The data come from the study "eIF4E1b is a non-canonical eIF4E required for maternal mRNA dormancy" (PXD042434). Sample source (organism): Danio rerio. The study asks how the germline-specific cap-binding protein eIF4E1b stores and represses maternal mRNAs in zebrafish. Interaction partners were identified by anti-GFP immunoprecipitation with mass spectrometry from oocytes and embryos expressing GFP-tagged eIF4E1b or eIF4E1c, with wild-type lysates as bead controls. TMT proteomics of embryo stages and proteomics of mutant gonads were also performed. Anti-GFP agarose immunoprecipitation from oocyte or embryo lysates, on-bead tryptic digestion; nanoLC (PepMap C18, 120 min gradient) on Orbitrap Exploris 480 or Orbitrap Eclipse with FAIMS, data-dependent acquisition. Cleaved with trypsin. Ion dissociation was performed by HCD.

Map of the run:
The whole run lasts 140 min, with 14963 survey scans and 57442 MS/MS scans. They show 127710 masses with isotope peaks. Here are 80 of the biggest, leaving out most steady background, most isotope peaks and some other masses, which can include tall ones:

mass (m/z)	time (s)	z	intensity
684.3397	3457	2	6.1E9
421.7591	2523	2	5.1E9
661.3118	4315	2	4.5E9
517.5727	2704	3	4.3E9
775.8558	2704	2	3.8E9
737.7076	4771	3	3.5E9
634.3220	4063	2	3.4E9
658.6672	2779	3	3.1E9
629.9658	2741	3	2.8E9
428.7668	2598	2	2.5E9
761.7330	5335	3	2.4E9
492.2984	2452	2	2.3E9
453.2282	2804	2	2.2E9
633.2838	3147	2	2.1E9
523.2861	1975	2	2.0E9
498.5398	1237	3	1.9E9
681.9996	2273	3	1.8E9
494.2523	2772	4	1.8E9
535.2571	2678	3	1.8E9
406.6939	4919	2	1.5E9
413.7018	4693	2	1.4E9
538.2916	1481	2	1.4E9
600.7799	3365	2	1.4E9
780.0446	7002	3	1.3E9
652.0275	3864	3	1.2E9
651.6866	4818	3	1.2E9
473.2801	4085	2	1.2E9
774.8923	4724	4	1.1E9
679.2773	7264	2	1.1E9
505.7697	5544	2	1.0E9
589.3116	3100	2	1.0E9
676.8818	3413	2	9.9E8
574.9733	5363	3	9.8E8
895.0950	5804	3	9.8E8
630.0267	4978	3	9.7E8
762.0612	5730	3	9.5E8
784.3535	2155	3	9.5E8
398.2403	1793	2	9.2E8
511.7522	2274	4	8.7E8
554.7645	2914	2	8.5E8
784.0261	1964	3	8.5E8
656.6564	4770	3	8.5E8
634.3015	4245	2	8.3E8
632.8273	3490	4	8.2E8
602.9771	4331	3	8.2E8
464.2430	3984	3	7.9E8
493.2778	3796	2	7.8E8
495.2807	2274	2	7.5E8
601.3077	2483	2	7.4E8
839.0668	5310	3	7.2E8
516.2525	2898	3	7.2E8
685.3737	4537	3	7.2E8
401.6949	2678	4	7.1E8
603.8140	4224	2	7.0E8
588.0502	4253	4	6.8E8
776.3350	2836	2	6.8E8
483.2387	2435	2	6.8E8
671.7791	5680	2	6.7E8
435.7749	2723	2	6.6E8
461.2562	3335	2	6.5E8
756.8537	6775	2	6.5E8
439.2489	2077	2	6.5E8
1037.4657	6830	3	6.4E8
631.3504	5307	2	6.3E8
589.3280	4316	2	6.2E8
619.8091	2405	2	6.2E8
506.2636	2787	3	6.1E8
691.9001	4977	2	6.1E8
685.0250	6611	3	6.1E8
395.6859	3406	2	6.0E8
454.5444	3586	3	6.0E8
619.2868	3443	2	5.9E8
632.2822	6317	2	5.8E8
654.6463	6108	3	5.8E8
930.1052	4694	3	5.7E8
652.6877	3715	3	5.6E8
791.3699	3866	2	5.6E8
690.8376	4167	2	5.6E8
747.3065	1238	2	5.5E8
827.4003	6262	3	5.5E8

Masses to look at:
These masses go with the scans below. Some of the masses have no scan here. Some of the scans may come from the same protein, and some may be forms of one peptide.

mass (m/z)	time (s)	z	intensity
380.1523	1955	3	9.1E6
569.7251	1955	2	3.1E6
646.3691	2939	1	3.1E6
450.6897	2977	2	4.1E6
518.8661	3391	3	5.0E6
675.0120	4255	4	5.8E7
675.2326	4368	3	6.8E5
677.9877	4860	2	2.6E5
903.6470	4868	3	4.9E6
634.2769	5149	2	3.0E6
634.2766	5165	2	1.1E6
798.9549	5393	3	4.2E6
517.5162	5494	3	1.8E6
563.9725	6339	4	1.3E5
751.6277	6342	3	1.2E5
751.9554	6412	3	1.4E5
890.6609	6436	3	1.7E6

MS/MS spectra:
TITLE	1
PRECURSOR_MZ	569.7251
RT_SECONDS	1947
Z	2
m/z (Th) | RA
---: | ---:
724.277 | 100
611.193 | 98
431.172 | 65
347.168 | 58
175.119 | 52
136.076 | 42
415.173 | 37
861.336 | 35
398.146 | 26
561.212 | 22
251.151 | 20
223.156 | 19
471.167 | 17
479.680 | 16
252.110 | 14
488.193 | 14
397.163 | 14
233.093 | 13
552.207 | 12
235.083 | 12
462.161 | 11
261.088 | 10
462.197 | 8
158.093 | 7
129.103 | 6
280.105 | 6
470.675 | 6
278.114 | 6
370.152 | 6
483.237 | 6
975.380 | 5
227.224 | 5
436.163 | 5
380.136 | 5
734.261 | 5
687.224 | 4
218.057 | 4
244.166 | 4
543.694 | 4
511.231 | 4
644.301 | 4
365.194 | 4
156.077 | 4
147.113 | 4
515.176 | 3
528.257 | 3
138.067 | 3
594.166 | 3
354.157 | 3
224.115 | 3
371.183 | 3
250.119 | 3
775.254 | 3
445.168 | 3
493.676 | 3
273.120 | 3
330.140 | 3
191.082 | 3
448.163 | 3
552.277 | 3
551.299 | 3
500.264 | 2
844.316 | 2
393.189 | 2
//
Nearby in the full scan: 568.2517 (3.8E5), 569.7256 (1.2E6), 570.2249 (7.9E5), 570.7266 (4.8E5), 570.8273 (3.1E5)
Explained peaks: y1 +R 175.119 | y3 +GD 347.168 | y4 +D 462.197 | y5 +C[+45.9877] 611.193 | y6 +L 724.277 | y7 +H 861.336 | y7^2 431.172 | y8 +N 975.380 | y8^2 488.193 | b2 +YN 278.114 | b3 +H 415.173 | b4 +L 528.257 | y1-17 158.093 | y2-17 273.120 | y3-17 330.140 | y4-17 445.168 | y5-17 594.166 | y7-17 844.316 | y8-17^2 479.680 | b2-17 261.088 | b3-18 397.163 | b3-17 398.146 | b4-17 511.231 | b6-17 775.254 | a2 250.119 | a4 500.264 | prec-17^2 561.212 | int HL-28 223.156 | int NH-28 224.115 | int HL 251.151 | int NH 252.110 | int NHL 365.194 | int HLC[+45.9877]D 515.176 | Y immonium 136.076
Potential peptides:
#1 YNHLC[+45.9877]DGDR	high, 90%
Source protein: Uncharacterized protein si:dkey-88l16.3 isoform X1 (si:dkey-88l16.3, A0AC58GLH5)

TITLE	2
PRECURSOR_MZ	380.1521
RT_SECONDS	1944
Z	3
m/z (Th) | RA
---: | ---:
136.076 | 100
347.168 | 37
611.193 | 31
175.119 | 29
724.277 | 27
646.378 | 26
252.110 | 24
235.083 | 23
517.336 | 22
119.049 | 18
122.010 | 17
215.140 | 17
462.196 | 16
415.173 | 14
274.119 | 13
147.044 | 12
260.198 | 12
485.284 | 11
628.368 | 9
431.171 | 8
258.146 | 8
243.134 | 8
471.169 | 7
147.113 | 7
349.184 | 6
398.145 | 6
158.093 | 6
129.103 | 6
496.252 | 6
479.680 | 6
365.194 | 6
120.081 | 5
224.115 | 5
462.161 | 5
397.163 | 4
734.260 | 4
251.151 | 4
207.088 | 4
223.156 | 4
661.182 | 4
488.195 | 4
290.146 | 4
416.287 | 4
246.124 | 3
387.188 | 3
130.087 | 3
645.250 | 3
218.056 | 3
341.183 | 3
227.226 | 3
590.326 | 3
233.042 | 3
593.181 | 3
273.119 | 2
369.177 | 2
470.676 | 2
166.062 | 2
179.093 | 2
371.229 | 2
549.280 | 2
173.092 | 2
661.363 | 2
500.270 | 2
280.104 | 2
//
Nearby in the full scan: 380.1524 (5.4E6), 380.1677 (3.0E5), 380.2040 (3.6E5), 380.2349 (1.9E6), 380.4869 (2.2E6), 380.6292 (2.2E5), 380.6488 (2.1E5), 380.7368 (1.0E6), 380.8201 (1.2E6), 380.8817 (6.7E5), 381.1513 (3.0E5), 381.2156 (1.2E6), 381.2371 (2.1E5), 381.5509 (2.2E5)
The same neutral mass as scan 1, at another charge and at about the same time. Recurring here: that scan's b3, y1, y3, y4, y5, y6, y7^2 and y8^2.
Explained peaks: y1 +R 175.119 | y2 +D 290.146 | y3 +G 347.168 | y4 +D 462.196 | y5 +C[+45.9877] 611.193 | y6 +L 724.277 | y7^2 +H 431.171 | y8^2 +N 488.195 | b3 +YNH 415.173 | y1-17 158.093 | y2-17 273.119 | y5-18 593.181 | y8-17^2 479.680 | b3-18 397.163 | b3-17 398.145 | int HL-28 223.156 | int NH-28 224.115 | int HL 251.151 | int NH 252.110 | int NHL 365.194 | Y immonium 136.076
Potential peptides:
#1 YNHLC[+45.9877]DGDR	high, 90%
Source protein: Uncharacterized protein si:dkey-88l16.3 isoform X1 (si:dkey-88l16.3, A0AC58GLH5)

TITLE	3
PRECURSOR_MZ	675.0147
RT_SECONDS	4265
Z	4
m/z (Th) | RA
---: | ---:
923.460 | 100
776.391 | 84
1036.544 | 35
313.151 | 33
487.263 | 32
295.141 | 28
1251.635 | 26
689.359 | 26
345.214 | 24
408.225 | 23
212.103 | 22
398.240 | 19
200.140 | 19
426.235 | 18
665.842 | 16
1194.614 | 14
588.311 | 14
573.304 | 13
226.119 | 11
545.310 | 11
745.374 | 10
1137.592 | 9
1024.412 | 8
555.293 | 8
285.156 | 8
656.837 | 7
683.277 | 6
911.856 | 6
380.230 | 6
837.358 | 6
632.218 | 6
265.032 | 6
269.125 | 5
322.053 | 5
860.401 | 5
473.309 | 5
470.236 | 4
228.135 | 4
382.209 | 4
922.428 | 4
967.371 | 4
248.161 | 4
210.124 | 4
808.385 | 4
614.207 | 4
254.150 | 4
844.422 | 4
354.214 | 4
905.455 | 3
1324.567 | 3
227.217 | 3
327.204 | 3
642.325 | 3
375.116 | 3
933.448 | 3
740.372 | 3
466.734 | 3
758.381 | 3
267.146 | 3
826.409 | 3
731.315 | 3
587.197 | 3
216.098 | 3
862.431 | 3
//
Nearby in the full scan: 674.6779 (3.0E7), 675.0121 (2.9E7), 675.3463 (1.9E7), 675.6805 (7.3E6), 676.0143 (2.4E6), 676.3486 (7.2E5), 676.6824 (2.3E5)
Explained peaks: y2 +TK 248.161 | y3 +P 345.214 | y4 +K 473.309 | y6 +C[+45.9877]W 808.385 | y7 +N 922.428 | y11 1324.567 | y12^2 +H 731.315 | y14^2 +PD 837.358 | y15^2 +C[+45.9877] 911.856 | y17^2 +PQ 1024.412 | y17^3 683.277 | b2 +QV 228.135 | y3-18 327.204 | y16-17^2 967.371 | b2-18 210.124 | b6-18 632.218 | a2 200.140
Potential peptides:
#1 QVC[+45.9877]DGTPQC[+45.9877]PDHSDEANC[+45.9877]WKPTK	high, 90%
Source protein: Uncharacterized protein si:dkey-88l16.3 isoform X1 (si:dkey-88l16.3, A0AC58GLH5)

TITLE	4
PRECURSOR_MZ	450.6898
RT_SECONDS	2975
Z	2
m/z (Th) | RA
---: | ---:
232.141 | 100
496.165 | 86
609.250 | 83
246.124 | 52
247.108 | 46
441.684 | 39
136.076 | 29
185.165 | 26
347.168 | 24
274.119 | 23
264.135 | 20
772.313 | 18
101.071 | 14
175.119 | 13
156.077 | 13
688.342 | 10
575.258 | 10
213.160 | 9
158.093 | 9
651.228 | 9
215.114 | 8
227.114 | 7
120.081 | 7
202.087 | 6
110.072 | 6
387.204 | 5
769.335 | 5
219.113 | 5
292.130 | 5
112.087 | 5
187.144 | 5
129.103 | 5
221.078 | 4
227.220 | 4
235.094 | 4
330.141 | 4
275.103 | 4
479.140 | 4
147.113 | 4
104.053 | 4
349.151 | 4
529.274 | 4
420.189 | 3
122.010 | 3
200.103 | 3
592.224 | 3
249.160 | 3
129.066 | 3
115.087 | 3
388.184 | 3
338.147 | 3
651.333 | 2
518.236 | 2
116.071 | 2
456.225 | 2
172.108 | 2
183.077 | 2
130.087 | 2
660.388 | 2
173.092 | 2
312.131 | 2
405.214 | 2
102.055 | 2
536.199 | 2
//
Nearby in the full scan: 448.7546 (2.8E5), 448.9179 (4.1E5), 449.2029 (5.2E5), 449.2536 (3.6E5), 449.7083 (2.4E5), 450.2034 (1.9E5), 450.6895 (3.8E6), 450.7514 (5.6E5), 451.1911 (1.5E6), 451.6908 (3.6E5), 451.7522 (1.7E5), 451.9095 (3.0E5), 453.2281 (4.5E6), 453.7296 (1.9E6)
Explained peaks: y1 +R 175.119 | y2 +G 232.141 | y3 +D 347.168 | y4 +C[+45.9877] 496.165 | y5 +L 609.250 | y6 +Y 772.313 | b2 +QY 292.130 | b3 +L 405.214 | y1-17 158.093 | y2-17 215.114 | y3-17 330.141 | y4-17 479.140 | y5-17 592.224 | b2-18 274.119 | b2-17 275.103 | b3-18 387.204 | b3-17 388.184 | b4-18 536.199 | b5-18 651.228 | a1 101.071 | a2 264.135 | prec-18^2 441.684 | R-17 immonium 112.087 | Y immonium 136.076
Potential peptides:
#1 QYLC[+45.9877]DGR	high, 90%
Source protein: Uncharacterized protein si:dkey-88l16.3 isoform X1 (si:dkey-88l16.3, A0AC58GLH5)

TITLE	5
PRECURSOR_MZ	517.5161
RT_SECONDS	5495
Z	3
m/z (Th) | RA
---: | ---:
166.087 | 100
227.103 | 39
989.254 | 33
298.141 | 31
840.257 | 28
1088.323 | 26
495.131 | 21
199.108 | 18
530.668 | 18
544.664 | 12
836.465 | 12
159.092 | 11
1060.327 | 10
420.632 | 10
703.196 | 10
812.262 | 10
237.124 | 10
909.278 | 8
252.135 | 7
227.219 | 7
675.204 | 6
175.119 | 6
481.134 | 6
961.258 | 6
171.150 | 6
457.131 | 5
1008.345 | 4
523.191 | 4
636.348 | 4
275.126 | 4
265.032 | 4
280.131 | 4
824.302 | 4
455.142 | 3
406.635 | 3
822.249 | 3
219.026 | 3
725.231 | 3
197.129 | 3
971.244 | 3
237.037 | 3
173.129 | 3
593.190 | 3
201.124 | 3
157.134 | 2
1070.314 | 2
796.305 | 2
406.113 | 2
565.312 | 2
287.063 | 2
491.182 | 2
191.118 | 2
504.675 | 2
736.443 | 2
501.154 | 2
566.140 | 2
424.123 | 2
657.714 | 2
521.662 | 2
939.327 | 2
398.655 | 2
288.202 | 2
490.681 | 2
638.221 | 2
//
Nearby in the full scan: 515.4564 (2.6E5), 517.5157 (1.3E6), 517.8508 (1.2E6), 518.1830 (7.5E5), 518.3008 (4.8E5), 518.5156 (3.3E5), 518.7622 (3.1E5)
Explained peaks: y1 +F 166.087 | y2 +A 237.124 | b2 +C[+45.9877]D 265.032 | b4 +WD 566.140 | b5 +H 703.196 | b6 +H 840.257 | b6^2 420.632 | b7 +C[+45.9877] 989.254 | b7^2 495.131 | b8 +V 1088.323 | b8^2 544.664 | b9^2 +P 593.190 | b10^2 +E 657.714 | b6-18 822.249 | b7-18 971.244 | b8-18 1070.314 | a2 237.037 | a5 675.204 | a6 812.262 | a7 961.258 | a8 1060.327 | int VP 197.129 | int PE-28 199.108 | int PE 227.103 | int HH 275.126 | int PEA-18 280.131 | int HC[+45.9877] 287.063 | int PEA 298.141 | int HHC[+45.9877] 424.123 | int HHC[+45.9877]V 523.191 | W immonium 159.092
Potential peptides:
#1 C[+45.9877]DWDHHC[+45.9877]VPEAF	high, 90%
Source protein: Uncharacterized protein si:dkey-88l16.3 isoform X1 (si:dkey-88l16.3, A0AC58GLH5)

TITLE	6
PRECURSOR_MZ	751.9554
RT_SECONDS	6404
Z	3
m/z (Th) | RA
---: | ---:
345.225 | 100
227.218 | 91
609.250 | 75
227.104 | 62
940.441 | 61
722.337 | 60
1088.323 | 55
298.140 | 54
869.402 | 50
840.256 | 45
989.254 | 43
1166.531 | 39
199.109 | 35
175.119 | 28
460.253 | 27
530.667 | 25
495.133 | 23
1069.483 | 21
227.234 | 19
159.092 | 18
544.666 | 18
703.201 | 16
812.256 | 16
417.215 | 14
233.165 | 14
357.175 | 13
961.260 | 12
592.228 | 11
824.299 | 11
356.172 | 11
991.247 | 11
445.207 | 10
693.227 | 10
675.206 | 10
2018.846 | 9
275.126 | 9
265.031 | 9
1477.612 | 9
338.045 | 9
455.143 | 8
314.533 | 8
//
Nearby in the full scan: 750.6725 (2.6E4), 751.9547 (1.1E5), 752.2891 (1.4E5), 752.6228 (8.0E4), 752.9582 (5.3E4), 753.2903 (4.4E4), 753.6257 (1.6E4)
Against scan 5, this peptide measures about 703.32 Da heavier. Recurring here: scan 5's b2, b5, b6, b7, b7^2, b8 and b8^2. Shifted by that mass: scan 5's y1 to 869.402 (y7 here), y2 to 940.441 (y8 here).
Explained peaks: y1 +R 175.119 | y3 +GI 345.225 | y4 +N[+0.9840] 460.253 | y5 +C[+45.9877] 609.250 | y6 +I 722.337 | y7 +F 869.402 | y8 +A 940.441 | y9 +E 1069.483 | y10 +P 1166.531 | b2 +C[+45.9877]D 265.031 | b5 +WDH 703.201 | b6 +H 840.256 | b7 +C[+45.9877] 989.254 | b7^2 495.133 | b8 +V 1088.323 | b8^2 544.666 | b11^2 +PEA 693.227 | y5-17 592.228 | a5 675.206 | a6 812.256 | a7 961.260 | int PE-28 199.109 | int PE 227.104 | int HH 275.126 | int PEA 298.140 | int PEAF 445.207 | W immonium 159.092
Potential peptides:
#1 C[+45.9877]DWDHHC[+45.9877]VPEAFIC[+45.9877]N[+0.9840]GIR	high, 90%
Source protein: Uncharacterized protein si:dkey-88l16.3 isoform X1 (si:dkey-88l16.3, A0AC58GLH5)

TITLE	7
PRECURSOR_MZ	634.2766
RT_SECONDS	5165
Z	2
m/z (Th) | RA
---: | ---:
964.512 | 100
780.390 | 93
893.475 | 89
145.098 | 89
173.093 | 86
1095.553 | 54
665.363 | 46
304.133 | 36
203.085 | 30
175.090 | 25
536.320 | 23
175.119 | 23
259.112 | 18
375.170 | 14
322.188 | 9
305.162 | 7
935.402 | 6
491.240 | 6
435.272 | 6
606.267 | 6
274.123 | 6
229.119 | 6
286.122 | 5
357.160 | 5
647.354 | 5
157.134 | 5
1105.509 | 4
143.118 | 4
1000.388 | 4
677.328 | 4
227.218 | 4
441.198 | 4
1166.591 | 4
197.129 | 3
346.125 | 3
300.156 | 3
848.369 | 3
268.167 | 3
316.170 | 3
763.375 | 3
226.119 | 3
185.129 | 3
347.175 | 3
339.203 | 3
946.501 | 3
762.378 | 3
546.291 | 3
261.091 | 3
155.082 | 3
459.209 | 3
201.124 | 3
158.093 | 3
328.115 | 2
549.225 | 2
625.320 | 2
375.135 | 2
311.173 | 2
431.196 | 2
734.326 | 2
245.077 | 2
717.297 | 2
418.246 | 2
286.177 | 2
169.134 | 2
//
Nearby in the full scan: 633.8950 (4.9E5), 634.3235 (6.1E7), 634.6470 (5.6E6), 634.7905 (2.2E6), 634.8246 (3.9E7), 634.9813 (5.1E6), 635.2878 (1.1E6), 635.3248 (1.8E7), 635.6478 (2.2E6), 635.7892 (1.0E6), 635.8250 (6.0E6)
Explained peaks: -
Potential peptides: no confident match

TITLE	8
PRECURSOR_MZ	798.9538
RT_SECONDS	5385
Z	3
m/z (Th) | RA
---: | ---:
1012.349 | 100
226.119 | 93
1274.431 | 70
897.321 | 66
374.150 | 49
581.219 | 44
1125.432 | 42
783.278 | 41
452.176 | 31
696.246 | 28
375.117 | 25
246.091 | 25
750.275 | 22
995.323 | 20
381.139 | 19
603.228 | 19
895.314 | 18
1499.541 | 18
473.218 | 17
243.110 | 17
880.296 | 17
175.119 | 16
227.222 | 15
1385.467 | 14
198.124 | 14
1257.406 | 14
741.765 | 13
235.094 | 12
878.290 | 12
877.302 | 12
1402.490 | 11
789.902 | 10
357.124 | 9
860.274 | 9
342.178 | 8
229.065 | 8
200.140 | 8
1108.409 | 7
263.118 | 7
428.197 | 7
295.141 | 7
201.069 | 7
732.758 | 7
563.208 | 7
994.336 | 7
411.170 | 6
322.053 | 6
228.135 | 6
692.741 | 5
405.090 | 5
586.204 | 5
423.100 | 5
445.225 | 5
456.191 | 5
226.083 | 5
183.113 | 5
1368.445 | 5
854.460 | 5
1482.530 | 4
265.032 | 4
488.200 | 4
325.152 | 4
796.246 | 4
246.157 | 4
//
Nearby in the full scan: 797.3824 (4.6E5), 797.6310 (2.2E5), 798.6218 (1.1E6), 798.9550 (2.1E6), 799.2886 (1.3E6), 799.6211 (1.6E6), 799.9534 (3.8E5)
Explained peaks: y1 +R 175.119 | y3 +GC[+45.9877] 381.139 | y4 +A 452.176 | y5 +E 581.219 | y6 +D 696.246 | y7 +S 783.278 | y8 +N 897.321 | y9 +D 1012.349 | y10 +L 1125.432 | y11 +C[+45.9877] 1274.431 | y12 +Q 1402.490 | y13 +P 1499.541 | y13^2 750.275 | b2 +MN 246.091 | b3 +Q 374.150 | b4 +V 473.218 | b8 895.314 | y8-17 880.296 | y9-18 994.336 | y9-17 995.323 | y10-17 1108.409 | y11-17 1257.406 | y12-17 1385.467 | y12-18^2 692.741 | y13-17^2 741.765 | b2-17 229.065 | b3-17 357.124 | b4-17 456.191 | b8-18 877.302 | b8-17 878.290 | a4 445.225 | int PQ-28 198.124 | int QV-28 200.140 | int PQ 226.119 | int QV 228.135 | int NQ 243.110 | int C[+45.9877]D 265.032 | int C[+45.9877]DG 322.053 | int NQV 342.178 | int PQC[+45.9877] 375.117 | int C[+45.9877]DGT 423.100 | int PQC[+45.9877]L 488.200 | int PQC[+45.9877]LD 603.228
Potential peptides:
#1 MNQVC[+45.9877]DGTPQC[+45.9877]LDNSDEAGC[+45.9877]R with an M+1 precursor	high, 90%
Source protein: Uncharacterized protein si:dkey-88l16.3 isoform X1 (si:dkey-88l16.3, A0AC58GLH5)

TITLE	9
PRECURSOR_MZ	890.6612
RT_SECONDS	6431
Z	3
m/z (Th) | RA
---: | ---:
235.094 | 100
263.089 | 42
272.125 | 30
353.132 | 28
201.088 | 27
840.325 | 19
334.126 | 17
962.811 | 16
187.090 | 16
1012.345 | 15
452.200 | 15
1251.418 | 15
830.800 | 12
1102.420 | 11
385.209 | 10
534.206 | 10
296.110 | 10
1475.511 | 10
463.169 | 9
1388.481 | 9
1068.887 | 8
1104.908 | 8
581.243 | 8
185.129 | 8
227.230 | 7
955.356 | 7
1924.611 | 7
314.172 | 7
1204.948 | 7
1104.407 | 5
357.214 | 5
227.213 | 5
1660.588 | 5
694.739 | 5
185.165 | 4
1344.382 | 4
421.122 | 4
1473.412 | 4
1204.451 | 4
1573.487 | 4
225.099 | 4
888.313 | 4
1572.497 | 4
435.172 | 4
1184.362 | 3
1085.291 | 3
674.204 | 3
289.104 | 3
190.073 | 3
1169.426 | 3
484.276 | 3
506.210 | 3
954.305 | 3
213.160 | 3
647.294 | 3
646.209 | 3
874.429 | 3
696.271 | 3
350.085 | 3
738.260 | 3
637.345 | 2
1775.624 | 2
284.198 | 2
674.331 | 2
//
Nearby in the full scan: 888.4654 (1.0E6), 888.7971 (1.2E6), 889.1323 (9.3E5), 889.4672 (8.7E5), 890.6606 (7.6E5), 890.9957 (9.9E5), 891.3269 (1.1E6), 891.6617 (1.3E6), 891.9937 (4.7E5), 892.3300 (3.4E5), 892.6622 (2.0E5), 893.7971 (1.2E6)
Explained peaks: y2 +C[+45.9877]K 296.110 | y3 +G 353.132 | y4 +V 452.200 | y5 +E 581.243 | y6 +D 696.271 | y8 +GS 840.325 | y9 +D 955.356 | y10 +F 1102.420 | y11 +C[+45.9877] 1251.418 | y12 +H 1388.481 | y12^2 694.739 | y13 +S 1475.511 | y13^2 738.260 | y15 +GQ 1660.588 | y15^2 830.800 | y16 +D 1775.624 | y16^2 888.313 | y17 +C[+45.9877] 1924.611 | y17^2 962.811 | y18^2 +V 1012.345 | y19^2 +L 1068.887 | y20^2 +A 1104.407 | y22^2 +AE 1204.451 | b2 +C[+45.9877]I 263.089 | b3 +A 334.126 | b4 +E 463.169 | b5 +A 534.206 | b6 +L 647.294 | y4-17 435.172 | y17-17^2 954.305 | a2 235.094 | a5 506.210 | int IA 185.129 | int LV-28 185.165 | int AE 201.088 | int LV 213.160 | int SH 225.099 | int AEA 272.125 | int ALV 284.198 | int IAE 314.172 | int IAEA 385.209 | int VC[+45.9877]DG 421.122 | y20^2+i 1104.908 | y22^2+i 1204.948
Potential peptides:
#1 C[+45.9877]IAEALVC[+45.9877]DGQSHC[+45.9877]FDGSDEVGC[+45.9877]K	high, 90%
Source protein: Uncharacterized protein si:dkey-88l16.3 isoform X1 (si:dkey-88l16.3, A0AC58GLH5)

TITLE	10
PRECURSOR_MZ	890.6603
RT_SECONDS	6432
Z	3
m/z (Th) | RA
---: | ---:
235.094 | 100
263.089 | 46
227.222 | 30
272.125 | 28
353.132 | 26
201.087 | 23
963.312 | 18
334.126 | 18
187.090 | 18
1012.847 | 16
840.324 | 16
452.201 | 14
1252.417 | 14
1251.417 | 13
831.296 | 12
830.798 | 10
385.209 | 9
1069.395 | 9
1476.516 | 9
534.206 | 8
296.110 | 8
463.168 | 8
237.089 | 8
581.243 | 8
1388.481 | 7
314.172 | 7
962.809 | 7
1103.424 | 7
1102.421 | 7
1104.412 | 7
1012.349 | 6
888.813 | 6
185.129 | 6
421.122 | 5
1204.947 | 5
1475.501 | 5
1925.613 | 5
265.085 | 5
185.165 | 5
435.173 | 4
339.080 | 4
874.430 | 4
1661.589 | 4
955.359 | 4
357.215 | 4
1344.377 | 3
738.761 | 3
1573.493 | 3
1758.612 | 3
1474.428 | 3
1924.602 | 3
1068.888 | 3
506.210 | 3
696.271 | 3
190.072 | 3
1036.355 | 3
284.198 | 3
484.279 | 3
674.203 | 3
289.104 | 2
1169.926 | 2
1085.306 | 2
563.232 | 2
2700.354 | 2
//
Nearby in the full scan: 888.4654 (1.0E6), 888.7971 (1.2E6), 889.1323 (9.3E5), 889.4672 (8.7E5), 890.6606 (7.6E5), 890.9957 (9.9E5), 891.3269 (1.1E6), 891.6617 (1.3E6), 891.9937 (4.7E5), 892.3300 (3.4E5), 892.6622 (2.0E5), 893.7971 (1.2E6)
Same precursor as scan 9 and at about the same time. Shared peaks include scan 9's y12, y13, y15^2, y17, y17^2, y18^2, y19^2 and y20^2.
Explained peaks: y2 +C[+45.9877]K 296.110 | y3 +G 353.132 | y4 +V 452.201 | y5 +E 581.243 | y6 +D 696.271 | y8 +GS 840.324 | y9 +D 955.359 | y10 +F 1102.421 | y11 +C[+45.9877] 1251.417 | y12 +H 1388.481 | y13 +S 1475.501 | y15^2 +GQ 830.798 | y17 +C[+45.9877]D 1924.602 | y17^2 962.809 | y18^2 +V 1012.349 | y19^2 +L 1068.888 | y20^2 +A 1104.412 | b2 +C[+45.9877]I 263.089 | b3 +A 334.126 | b4 +E 463.168 | b5 +A 534.206 | y4-17 435.173 | y5-18 563.232 | b19-18^2 1036.355 | a2 235.094 | a5 506.210 | int IA 185.129 | int AE 201.087 | int AEA 272.125 | int ALV 284.198 | int IAE 314.172 | int IAEA 385.209 | int VC[+45.9877]DG 421.122 | y15^2+i 831.296 | y10+i 1103.424 | y11+i 1252.417 | y13+i 1476.516 | y17+i 1925.613
Potential peptides:
#1 C[+45.9877]IAEALVC[+45.9877]DGQSHC[+45.9877]FDGSDEVGC[+45.9877]K	high, 90%
Source protein: Uncharacterized protein si:dkey-88l16.3 isoform X1 (si:dkey-88l16.3, A0AC58GLH5)

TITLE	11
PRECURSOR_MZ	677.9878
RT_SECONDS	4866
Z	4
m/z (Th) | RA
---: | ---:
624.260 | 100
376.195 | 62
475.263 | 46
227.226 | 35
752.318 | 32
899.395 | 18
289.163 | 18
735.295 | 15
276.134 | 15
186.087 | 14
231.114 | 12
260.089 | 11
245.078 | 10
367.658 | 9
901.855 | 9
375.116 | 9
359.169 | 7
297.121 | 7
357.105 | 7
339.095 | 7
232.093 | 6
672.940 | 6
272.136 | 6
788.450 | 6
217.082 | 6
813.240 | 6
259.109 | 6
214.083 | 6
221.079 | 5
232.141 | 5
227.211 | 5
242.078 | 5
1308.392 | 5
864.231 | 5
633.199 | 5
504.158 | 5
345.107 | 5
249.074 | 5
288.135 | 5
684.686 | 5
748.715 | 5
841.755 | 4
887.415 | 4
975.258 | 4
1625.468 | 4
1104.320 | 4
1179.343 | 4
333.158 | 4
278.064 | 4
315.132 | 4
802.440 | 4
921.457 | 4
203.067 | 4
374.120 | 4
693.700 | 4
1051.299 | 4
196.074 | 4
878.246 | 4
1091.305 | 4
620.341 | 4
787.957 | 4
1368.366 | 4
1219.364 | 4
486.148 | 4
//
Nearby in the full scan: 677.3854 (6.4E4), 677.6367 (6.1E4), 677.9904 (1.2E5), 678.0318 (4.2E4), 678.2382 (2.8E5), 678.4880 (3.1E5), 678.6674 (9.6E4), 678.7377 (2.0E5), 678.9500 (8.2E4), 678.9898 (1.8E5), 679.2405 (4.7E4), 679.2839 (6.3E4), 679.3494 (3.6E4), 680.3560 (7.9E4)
Explained peaks: y2 +GR 232.141 | y3 +G 289.163 | y4 +S 376.195 | y5 +V 475.263 | y6 +C[+45.9877] 624.260 | y7 +Q 752.318 | y8 +F 899.395 | b3 +DGS 260.089 | b4 +D 375.116 | b5 +E 504.158 | b6 +E 633.199 | b10 1091.305 | b11 +Q 1219.364 | b12 +C[+45.9877] 1368.366 | b12^2 684.686 | b13^2 +Q 748.715 | b14 +E 1625.468 | b14^2 813.240 | b15^2 +G 841.755 | y3-17 272.136 | y4-17 359.169 | y7-17 735.295 | y7-18^2 367.658 | b3-18 242.078 | b4-18 357.105 | b5-18 486.148 | a3 232.093 | int GQ 186.087 | int SD 203.067 | int DE-28 217.082 | int C[+45.9877]V-28 221.079 | int DE 245.078 | int C[+45.9877]V 249.074 | int QF 276.134 | int QC[+45.9877] 278.064 | int QEG-18 297.121 | int QEG 315.132 | int GQF 333.158 | int DEE 374.120
Potential peptides:
#1 DGSDEEDC[+45.9877]GHQC[+45.9877]QEGQFQC[+45.9877]VSGGR	high, 90%
Source protein: Uncharacterized protein si:dkey-88l16.3 isoform X1 (si:dkey-88l16.3, A0AC58GLH5)

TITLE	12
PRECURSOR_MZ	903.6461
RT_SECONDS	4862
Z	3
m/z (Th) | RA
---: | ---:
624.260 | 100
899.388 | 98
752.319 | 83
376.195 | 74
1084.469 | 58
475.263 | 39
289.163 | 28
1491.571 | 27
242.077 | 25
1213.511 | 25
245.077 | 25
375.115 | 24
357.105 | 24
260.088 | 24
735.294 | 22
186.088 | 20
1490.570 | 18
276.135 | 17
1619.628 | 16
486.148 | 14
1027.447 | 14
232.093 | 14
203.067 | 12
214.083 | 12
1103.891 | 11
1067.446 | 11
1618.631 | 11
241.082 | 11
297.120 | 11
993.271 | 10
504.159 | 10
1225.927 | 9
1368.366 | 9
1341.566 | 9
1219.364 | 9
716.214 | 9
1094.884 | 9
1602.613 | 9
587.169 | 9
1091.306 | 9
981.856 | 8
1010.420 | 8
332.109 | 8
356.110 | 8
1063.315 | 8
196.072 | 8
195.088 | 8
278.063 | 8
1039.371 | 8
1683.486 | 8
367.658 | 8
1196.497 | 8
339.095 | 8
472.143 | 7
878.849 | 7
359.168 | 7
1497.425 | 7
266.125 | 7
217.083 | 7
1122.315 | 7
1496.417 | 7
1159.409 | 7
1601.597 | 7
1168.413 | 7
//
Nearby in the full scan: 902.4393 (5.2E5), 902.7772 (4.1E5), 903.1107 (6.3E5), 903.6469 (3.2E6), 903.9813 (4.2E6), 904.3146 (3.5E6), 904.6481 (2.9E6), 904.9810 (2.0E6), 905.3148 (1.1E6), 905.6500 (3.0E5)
The same neutral mass as scan 11, at another charge and at about the same time. Shared peaks include that scan's b11, b12, y3, y4, y5, y6, y7 and y8.
Explained peaks: y3 +GGR 289.163 | y4 +S 376.195 | y5 +V 475.263 | y6 +C[+45.9877] 624.260 | y7 +Q 752.319 | y8 +F 899.388 | y9 +Q 1027.447 | y10 +G 1084.469 | y11 +E 1213.511 | y12 +Q 1341.566 | y13 +C[+45.9877] 1490.570 | y14 +Q 1618.631 | b3 +DGS 260.088 | b4 +D 375.115 | b5 +E 504.159 | b10 1091.306 | b11 +Q 1219.364 | b12 +C[+45.9877] 1368.366 | b13 +Q 1496.417 | y4-17 359.168 | y7-17 735.294 | y7-18^2 367.658 | y9-17 1010.420 | y10-17 1067.446 | y14-17 1601.597 | y19-17^2 1094.884 | y20-17^2 1159.409 | b3-18 242.077 | b4-18 357.105 | b5-18 486.148 | a3 232.093 | a10 1063.315 | int GQ 186.088 | int GH 195.088 | int SD 203.067 | int DE-28 217.083 | int DE 245.077 | int HQ 266.125 | int QF 276.135 | int QC[+45.9877] 278.063 | int SDE 332.109 | int C[+45.9877]GHQ 472.143 | y13+i 1491.571 | b13+i 1497.425 | y14-17+i 1602.613 | y14+i 1619.628
Potential peptides:
#1 DGSDEEDC[+45.9877]GHQC[+45.9877]QEGQFQC[+45.9877]VSGGR	high, 90%
Source protein: Uncharacterized protein si:dkey-88l16.3 isoform X1 (si:dkey-88l16.3, A0AC58GLH5)

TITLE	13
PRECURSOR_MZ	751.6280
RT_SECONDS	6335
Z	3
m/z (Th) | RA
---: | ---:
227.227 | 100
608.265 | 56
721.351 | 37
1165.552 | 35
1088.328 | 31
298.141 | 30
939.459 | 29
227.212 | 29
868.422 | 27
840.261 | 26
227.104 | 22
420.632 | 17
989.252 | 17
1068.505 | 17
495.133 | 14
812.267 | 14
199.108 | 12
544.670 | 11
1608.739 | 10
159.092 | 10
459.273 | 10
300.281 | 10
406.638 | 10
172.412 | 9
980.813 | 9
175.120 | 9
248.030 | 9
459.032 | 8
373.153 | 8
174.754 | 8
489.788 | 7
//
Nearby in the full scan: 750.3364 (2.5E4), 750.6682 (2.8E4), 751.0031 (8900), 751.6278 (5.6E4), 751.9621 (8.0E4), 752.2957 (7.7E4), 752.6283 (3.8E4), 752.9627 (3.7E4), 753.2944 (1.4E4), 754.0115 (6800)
Compared with scan 6, this peptide measures about 0.98 Da lighter. The peaks in common include scan 6's b6, b7, b7^2, b8, b8^2 and y1. Moved by the same mass: that scan's y4 to 459.273, y5 to 608.265, y6 to 721.351, y7 to 868.422, y8 to 939.459.
Explained peaks: y1 +R 175.120 | y4 +NGI 459.273 | y5 +C[+45.9877] 608.265 | y6 +I 721.351 | y7 +F 868.422 | y8 +A 939.459 | y9 +E 1068.505 | y10 +P 1165.552 | b6 840.261 | b6^2 420.632 | b7 +C[+45.9877] 989.252 | b7^2 495.133 | b8 +V 1088.328 | b8^2 544.670 | a6 812.267 | int PE-28 199.108 | int PE 227.104 | int PEA 298.141 | W immonium 159.092
Potential peptides:
#1 C[+45.9877]DWDHHC[+45.9877]VPEAFIC[+45.9877]NGIR	high, 90%
Source protein: Uncharacterized protein si:dkey-88l16.3 isoform X1 (si:dkey-88l16.3, A0AC58GLH5)

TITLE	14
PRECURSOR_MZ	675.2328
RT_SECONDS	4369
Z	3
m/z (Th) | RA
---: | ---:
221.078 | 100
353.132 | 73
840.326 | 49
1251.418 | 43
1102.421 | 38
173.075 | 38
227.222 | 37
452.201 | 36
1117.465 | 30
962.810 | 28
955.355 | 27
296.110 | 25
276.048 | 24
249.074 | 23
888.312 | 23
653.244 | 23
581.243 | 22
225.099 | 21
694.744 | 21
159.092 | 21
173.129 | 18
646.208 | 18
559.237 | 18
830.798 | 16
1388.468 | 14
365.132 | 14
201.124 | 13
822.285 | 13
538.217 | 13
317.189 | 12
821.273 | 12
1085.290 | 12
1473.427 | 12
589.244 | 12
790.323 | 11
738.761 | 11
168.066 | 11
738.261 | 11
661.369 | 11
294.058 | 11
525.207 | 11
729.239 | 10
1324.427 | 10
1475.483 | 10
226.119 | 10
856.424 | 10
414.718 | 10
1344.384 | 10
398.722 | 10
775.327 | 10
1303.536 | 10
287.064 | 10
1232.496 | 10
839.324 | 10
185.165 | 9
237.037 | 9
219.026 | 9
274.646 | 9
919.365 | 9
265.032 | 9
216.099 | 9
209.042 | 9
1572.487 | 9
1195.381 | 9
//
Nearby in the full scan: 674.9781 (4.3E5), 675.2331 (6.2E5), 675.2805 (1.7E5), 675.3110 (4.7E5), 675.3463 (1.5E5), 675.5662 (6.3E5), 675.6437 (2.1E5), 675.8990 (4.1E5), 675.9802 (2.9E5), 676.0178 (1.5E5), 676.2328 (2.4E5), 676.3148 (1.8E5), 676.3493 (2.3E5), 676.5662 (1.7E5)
Against scan 10, this peptide measures about 646.28 Da lighter. The peaks in common include scan 10's y5, y8, y9, y10, y11, y12, y15^2 and y17^2.
Explained peaks: y2 +C[+45.9877]K 296.110 | y3 +G 353.132 | y4 +V 452.201 | y5 +E 581.243 | y8 +GSD 840.326 | y9 +D 955.355 | y10 +F 1102.421 | y11 +C[+45.9877] 1251.418 | y12 +H 1388.468 | y12^2 694.744 | y13^2 +S 738.261 | y15^2 +GQ 830.798 | y16^2 +D 888.312 | y17^2 +C[+45.9877] 962.810 | b2 +VC[+45.9877] 249.074 | b14 1572.487 | y15-17^2 822.285 | a2 221.078 | int QS 216.099 | int SH 225.099 | int C[+45.9877]D-28 237.037 | int C[+45.9877]D 265.032 | int HC[+45.9877] 287.064 | y13^2+i 738.761
Potential peptides:
#1 VC[+45.9877]DGQSHC[+45.9877]FDGSDEVGC[+45.9877]K	high, 90%
Source protein: Uncharacterized protein si:dkey-88l16.3 isoform X1 (si:dkey-88l16.3, A0AC58GLH5)

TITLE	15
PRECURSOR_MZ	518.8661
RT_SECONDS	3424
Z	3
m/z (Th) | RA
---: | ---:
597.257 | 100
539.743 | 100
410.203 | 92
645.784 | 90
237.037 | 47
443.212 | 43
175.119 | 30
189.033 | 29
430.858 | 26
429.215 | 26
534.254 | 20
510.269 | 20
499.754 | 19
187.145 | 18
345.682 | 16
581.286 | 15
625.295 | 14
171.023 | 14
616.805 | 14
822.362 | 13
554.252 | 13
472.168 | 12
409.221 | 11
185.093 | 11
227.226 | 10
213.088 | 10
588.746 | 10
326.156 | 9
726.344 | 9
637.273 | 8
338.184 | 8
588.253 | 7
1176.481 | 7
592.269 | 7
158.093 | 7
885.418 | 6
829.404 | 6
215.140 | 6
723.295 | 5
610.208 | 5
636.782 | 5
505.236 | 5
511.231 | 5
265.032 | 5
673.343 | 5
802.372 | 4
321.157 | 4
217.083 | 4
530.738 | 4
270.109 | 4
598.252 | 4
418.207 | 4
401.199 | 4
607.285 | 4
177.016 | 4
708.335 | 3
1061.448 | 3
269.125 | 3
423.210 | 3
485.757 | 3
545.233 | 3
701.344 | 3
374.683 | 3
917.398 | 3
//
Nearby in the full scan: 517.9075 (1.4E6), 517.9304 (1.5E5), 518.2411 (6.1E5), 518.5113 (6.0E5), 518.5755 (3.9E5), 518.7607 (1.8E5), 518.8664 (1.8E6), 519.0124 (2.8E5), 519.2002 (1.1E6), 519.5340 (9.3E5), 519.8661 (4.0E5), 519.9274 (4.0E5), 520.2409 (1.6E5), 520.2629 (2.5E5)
Explained peaks: y1 +R 175.119 | y4 +PC[+45.9877]L 534.254 | y5^2 +R 345.682 | y6^2 +E 410.203 | y8^2 +SD 511.231 | y9^2 +G 539.743 | y10^2 +D 597.257 | y11^2 +P 645.784 | y11^3 430.858 | b2 +DC[+45.9877] 265.032 | y1-17 158.093 | y6-17 802.372 | y6-18^2 401.199 | y7-17 917.398 | y9-17 1061.448 | y9-18^2 530.738 | y10-17 1176.481 | y10-18^2 588.253 | y10-17^2 588.746 | y11-18^2 636.782 | y11-17^2 637.273 | a2 237.037 | int PD-28 185.093 | int PD 213.088 | int PDG 270.109 | int PDGSD 472.168
Potential peptides:
#1 DC[+45.9877]PDGSDERPC[+45.9877]LR	high, 90%
Source protein: Uncharacterized protein si:dkey-88l16.3 isoform X1 (si:dkey-88l16.3, A0AC58GLH5)
Likely also present: RHEMPPHIYAITDTAYR (4+), giving y2 338.184 | y3 409.221 | b3 423.210 | y4 510.269 | b4 554.252 | y5 625.295 | y6 726.344 | b7 885.418

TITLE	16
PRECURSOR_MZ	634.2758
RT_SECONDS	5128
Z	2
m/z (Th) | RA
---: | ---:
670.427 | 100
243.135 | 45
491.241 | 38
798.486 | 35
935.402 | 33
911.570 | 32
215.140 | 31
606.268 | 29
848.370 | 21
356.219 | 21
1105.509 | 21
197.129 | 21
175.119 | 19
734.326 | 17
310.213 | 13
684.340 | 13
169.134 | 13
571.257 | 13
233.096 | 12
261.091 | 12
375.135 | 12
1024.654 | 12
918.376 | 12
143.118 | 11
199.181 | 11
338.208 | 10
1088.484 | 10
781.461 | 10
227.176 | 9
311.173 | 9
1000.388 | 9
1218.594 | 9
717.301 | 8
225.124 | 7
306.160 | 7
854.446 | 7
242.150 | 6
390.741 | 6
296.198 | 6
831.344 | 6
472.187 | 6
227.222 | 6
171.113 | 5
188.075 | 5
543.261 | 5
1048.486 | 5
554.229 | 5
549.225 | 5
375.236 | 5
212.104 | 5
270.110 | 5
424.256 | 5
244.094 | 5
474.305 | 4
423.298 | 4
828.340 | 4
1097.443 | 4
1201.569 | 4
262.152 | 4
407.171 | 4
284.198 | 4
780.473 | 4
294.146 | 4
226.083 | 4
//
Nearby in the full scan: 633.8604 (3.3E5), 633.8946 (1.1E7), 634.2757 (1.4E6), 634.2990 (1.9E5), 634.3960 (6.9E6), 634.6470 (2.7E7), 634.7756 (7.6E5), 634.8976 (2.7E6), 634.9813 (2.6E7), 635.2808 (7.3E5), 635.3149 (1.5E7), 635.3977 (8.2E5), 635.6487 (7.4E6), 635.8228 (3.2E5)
Explained peaks: y1 +R 175.119 | y6 828.340 | y7^2 +D 472.187 | y8 +G 1000.388 | y9 +P 1097.443 | y9^2 549.225 | b2 +AV 171.113 | a2 143.118
Potential peptides:
#1 AVPGDFLC[+45.9877]EDR	moderate, 70%
Source protein: Uncharacterized protein si:dkey-88l16.3 isoform X1 (si:dkey-88l16.3, A0AC58GLH5), if the peptide is right

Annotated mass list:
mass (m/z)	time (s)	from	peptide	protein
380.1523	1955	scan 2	YNHLC[+45.9877]DGDR	si:dkey-88l16.3
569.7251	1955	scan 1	YNHLC[+45.9877]DGDR	si:dkey-88l16.3
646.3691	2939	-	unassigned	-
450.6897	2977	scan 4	QYLC[+45.9877]DGR	si:dkey-88l16.3
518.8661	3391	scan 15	DC[+45.9877]PDGSDERPC[+45.9877]LR	si:dkey-88l16.3
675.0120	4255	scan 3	QVC[+45.9877]DGTPQC[+45.9877]PDHSDEANC[+45.9877]WKPTK	si:dkey-88l16.3
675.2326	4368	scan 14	VC[+45.9877]DGQSHC[+45.9877]FDGSDEVGC[+45.9877]K	si:dkey-88l16.3
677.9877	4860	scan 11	DGSDEEDC[+45.9877]GHQC[+45.9877]QEGQFQC[+45.9877]VSGGR	si:dkey-88l16.3
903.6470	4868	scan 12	DGSDEEDC[+45.9877]GHQC[+45.9877]QEGQFQC[+45.9877]VSGGR	si:dkey-88l16.3
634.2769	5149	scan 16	AVPGDFLC[+45.9877]EDR (uncertain)	si:dkey-88l16.3, if the peptide is right
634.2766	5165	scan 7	unassigned	-
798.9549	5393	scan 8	MNQVC[+45.9877]DGTPQC[+45.9877]LDNSDEAGC[+45.9877]R with an M+1 precursor	si:dkey-88l16.3
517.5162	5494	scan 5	C[+45.9877]DWDHHC[+45.9877]VPEAF	si:dkey-88l16.3
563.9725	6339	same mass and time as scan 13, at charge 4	C[+45.9877]DWDHHC[+45.9877]VPEAFIC[+45.9877]NGIR	si:dkey-88l16.3
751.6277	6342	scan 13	C[+45.9877]DWDHHC[+45.9877]VPEAFIC[+45.9877]NGIR	si:dkey-88l16.3
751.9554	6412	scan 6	C[+45.9877]DWDHHC[+45.9877]VPEAFIC[+45.9877]N[+0.9840]GIR	si:dkey-88l16.3
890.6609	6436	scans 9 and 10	C[+45.9877]IAEALVC[+45.9877]DGQSHC[+45.9877]FDGSDEVGC[+45.9877]K	si:dkey-88l16.3

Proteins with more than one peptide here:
- Scans 1, 2, 3, 4, 5, 6, 8, 9, 10, 11, 12, 13, 14 and 15: 10 peptides of Uncharacterized protein si:dkey-88l16.3 isoform X1 (si:dkey-88l16.3, A0AC58GLH5). These scans cover residues 1857-1880, 1884-1904, 1914-1931, 2005-2028, 2052-2060, 2093-2115, 2175-2181 and 2183-2195 of its 3896 residues. Scan 16 may belong here too.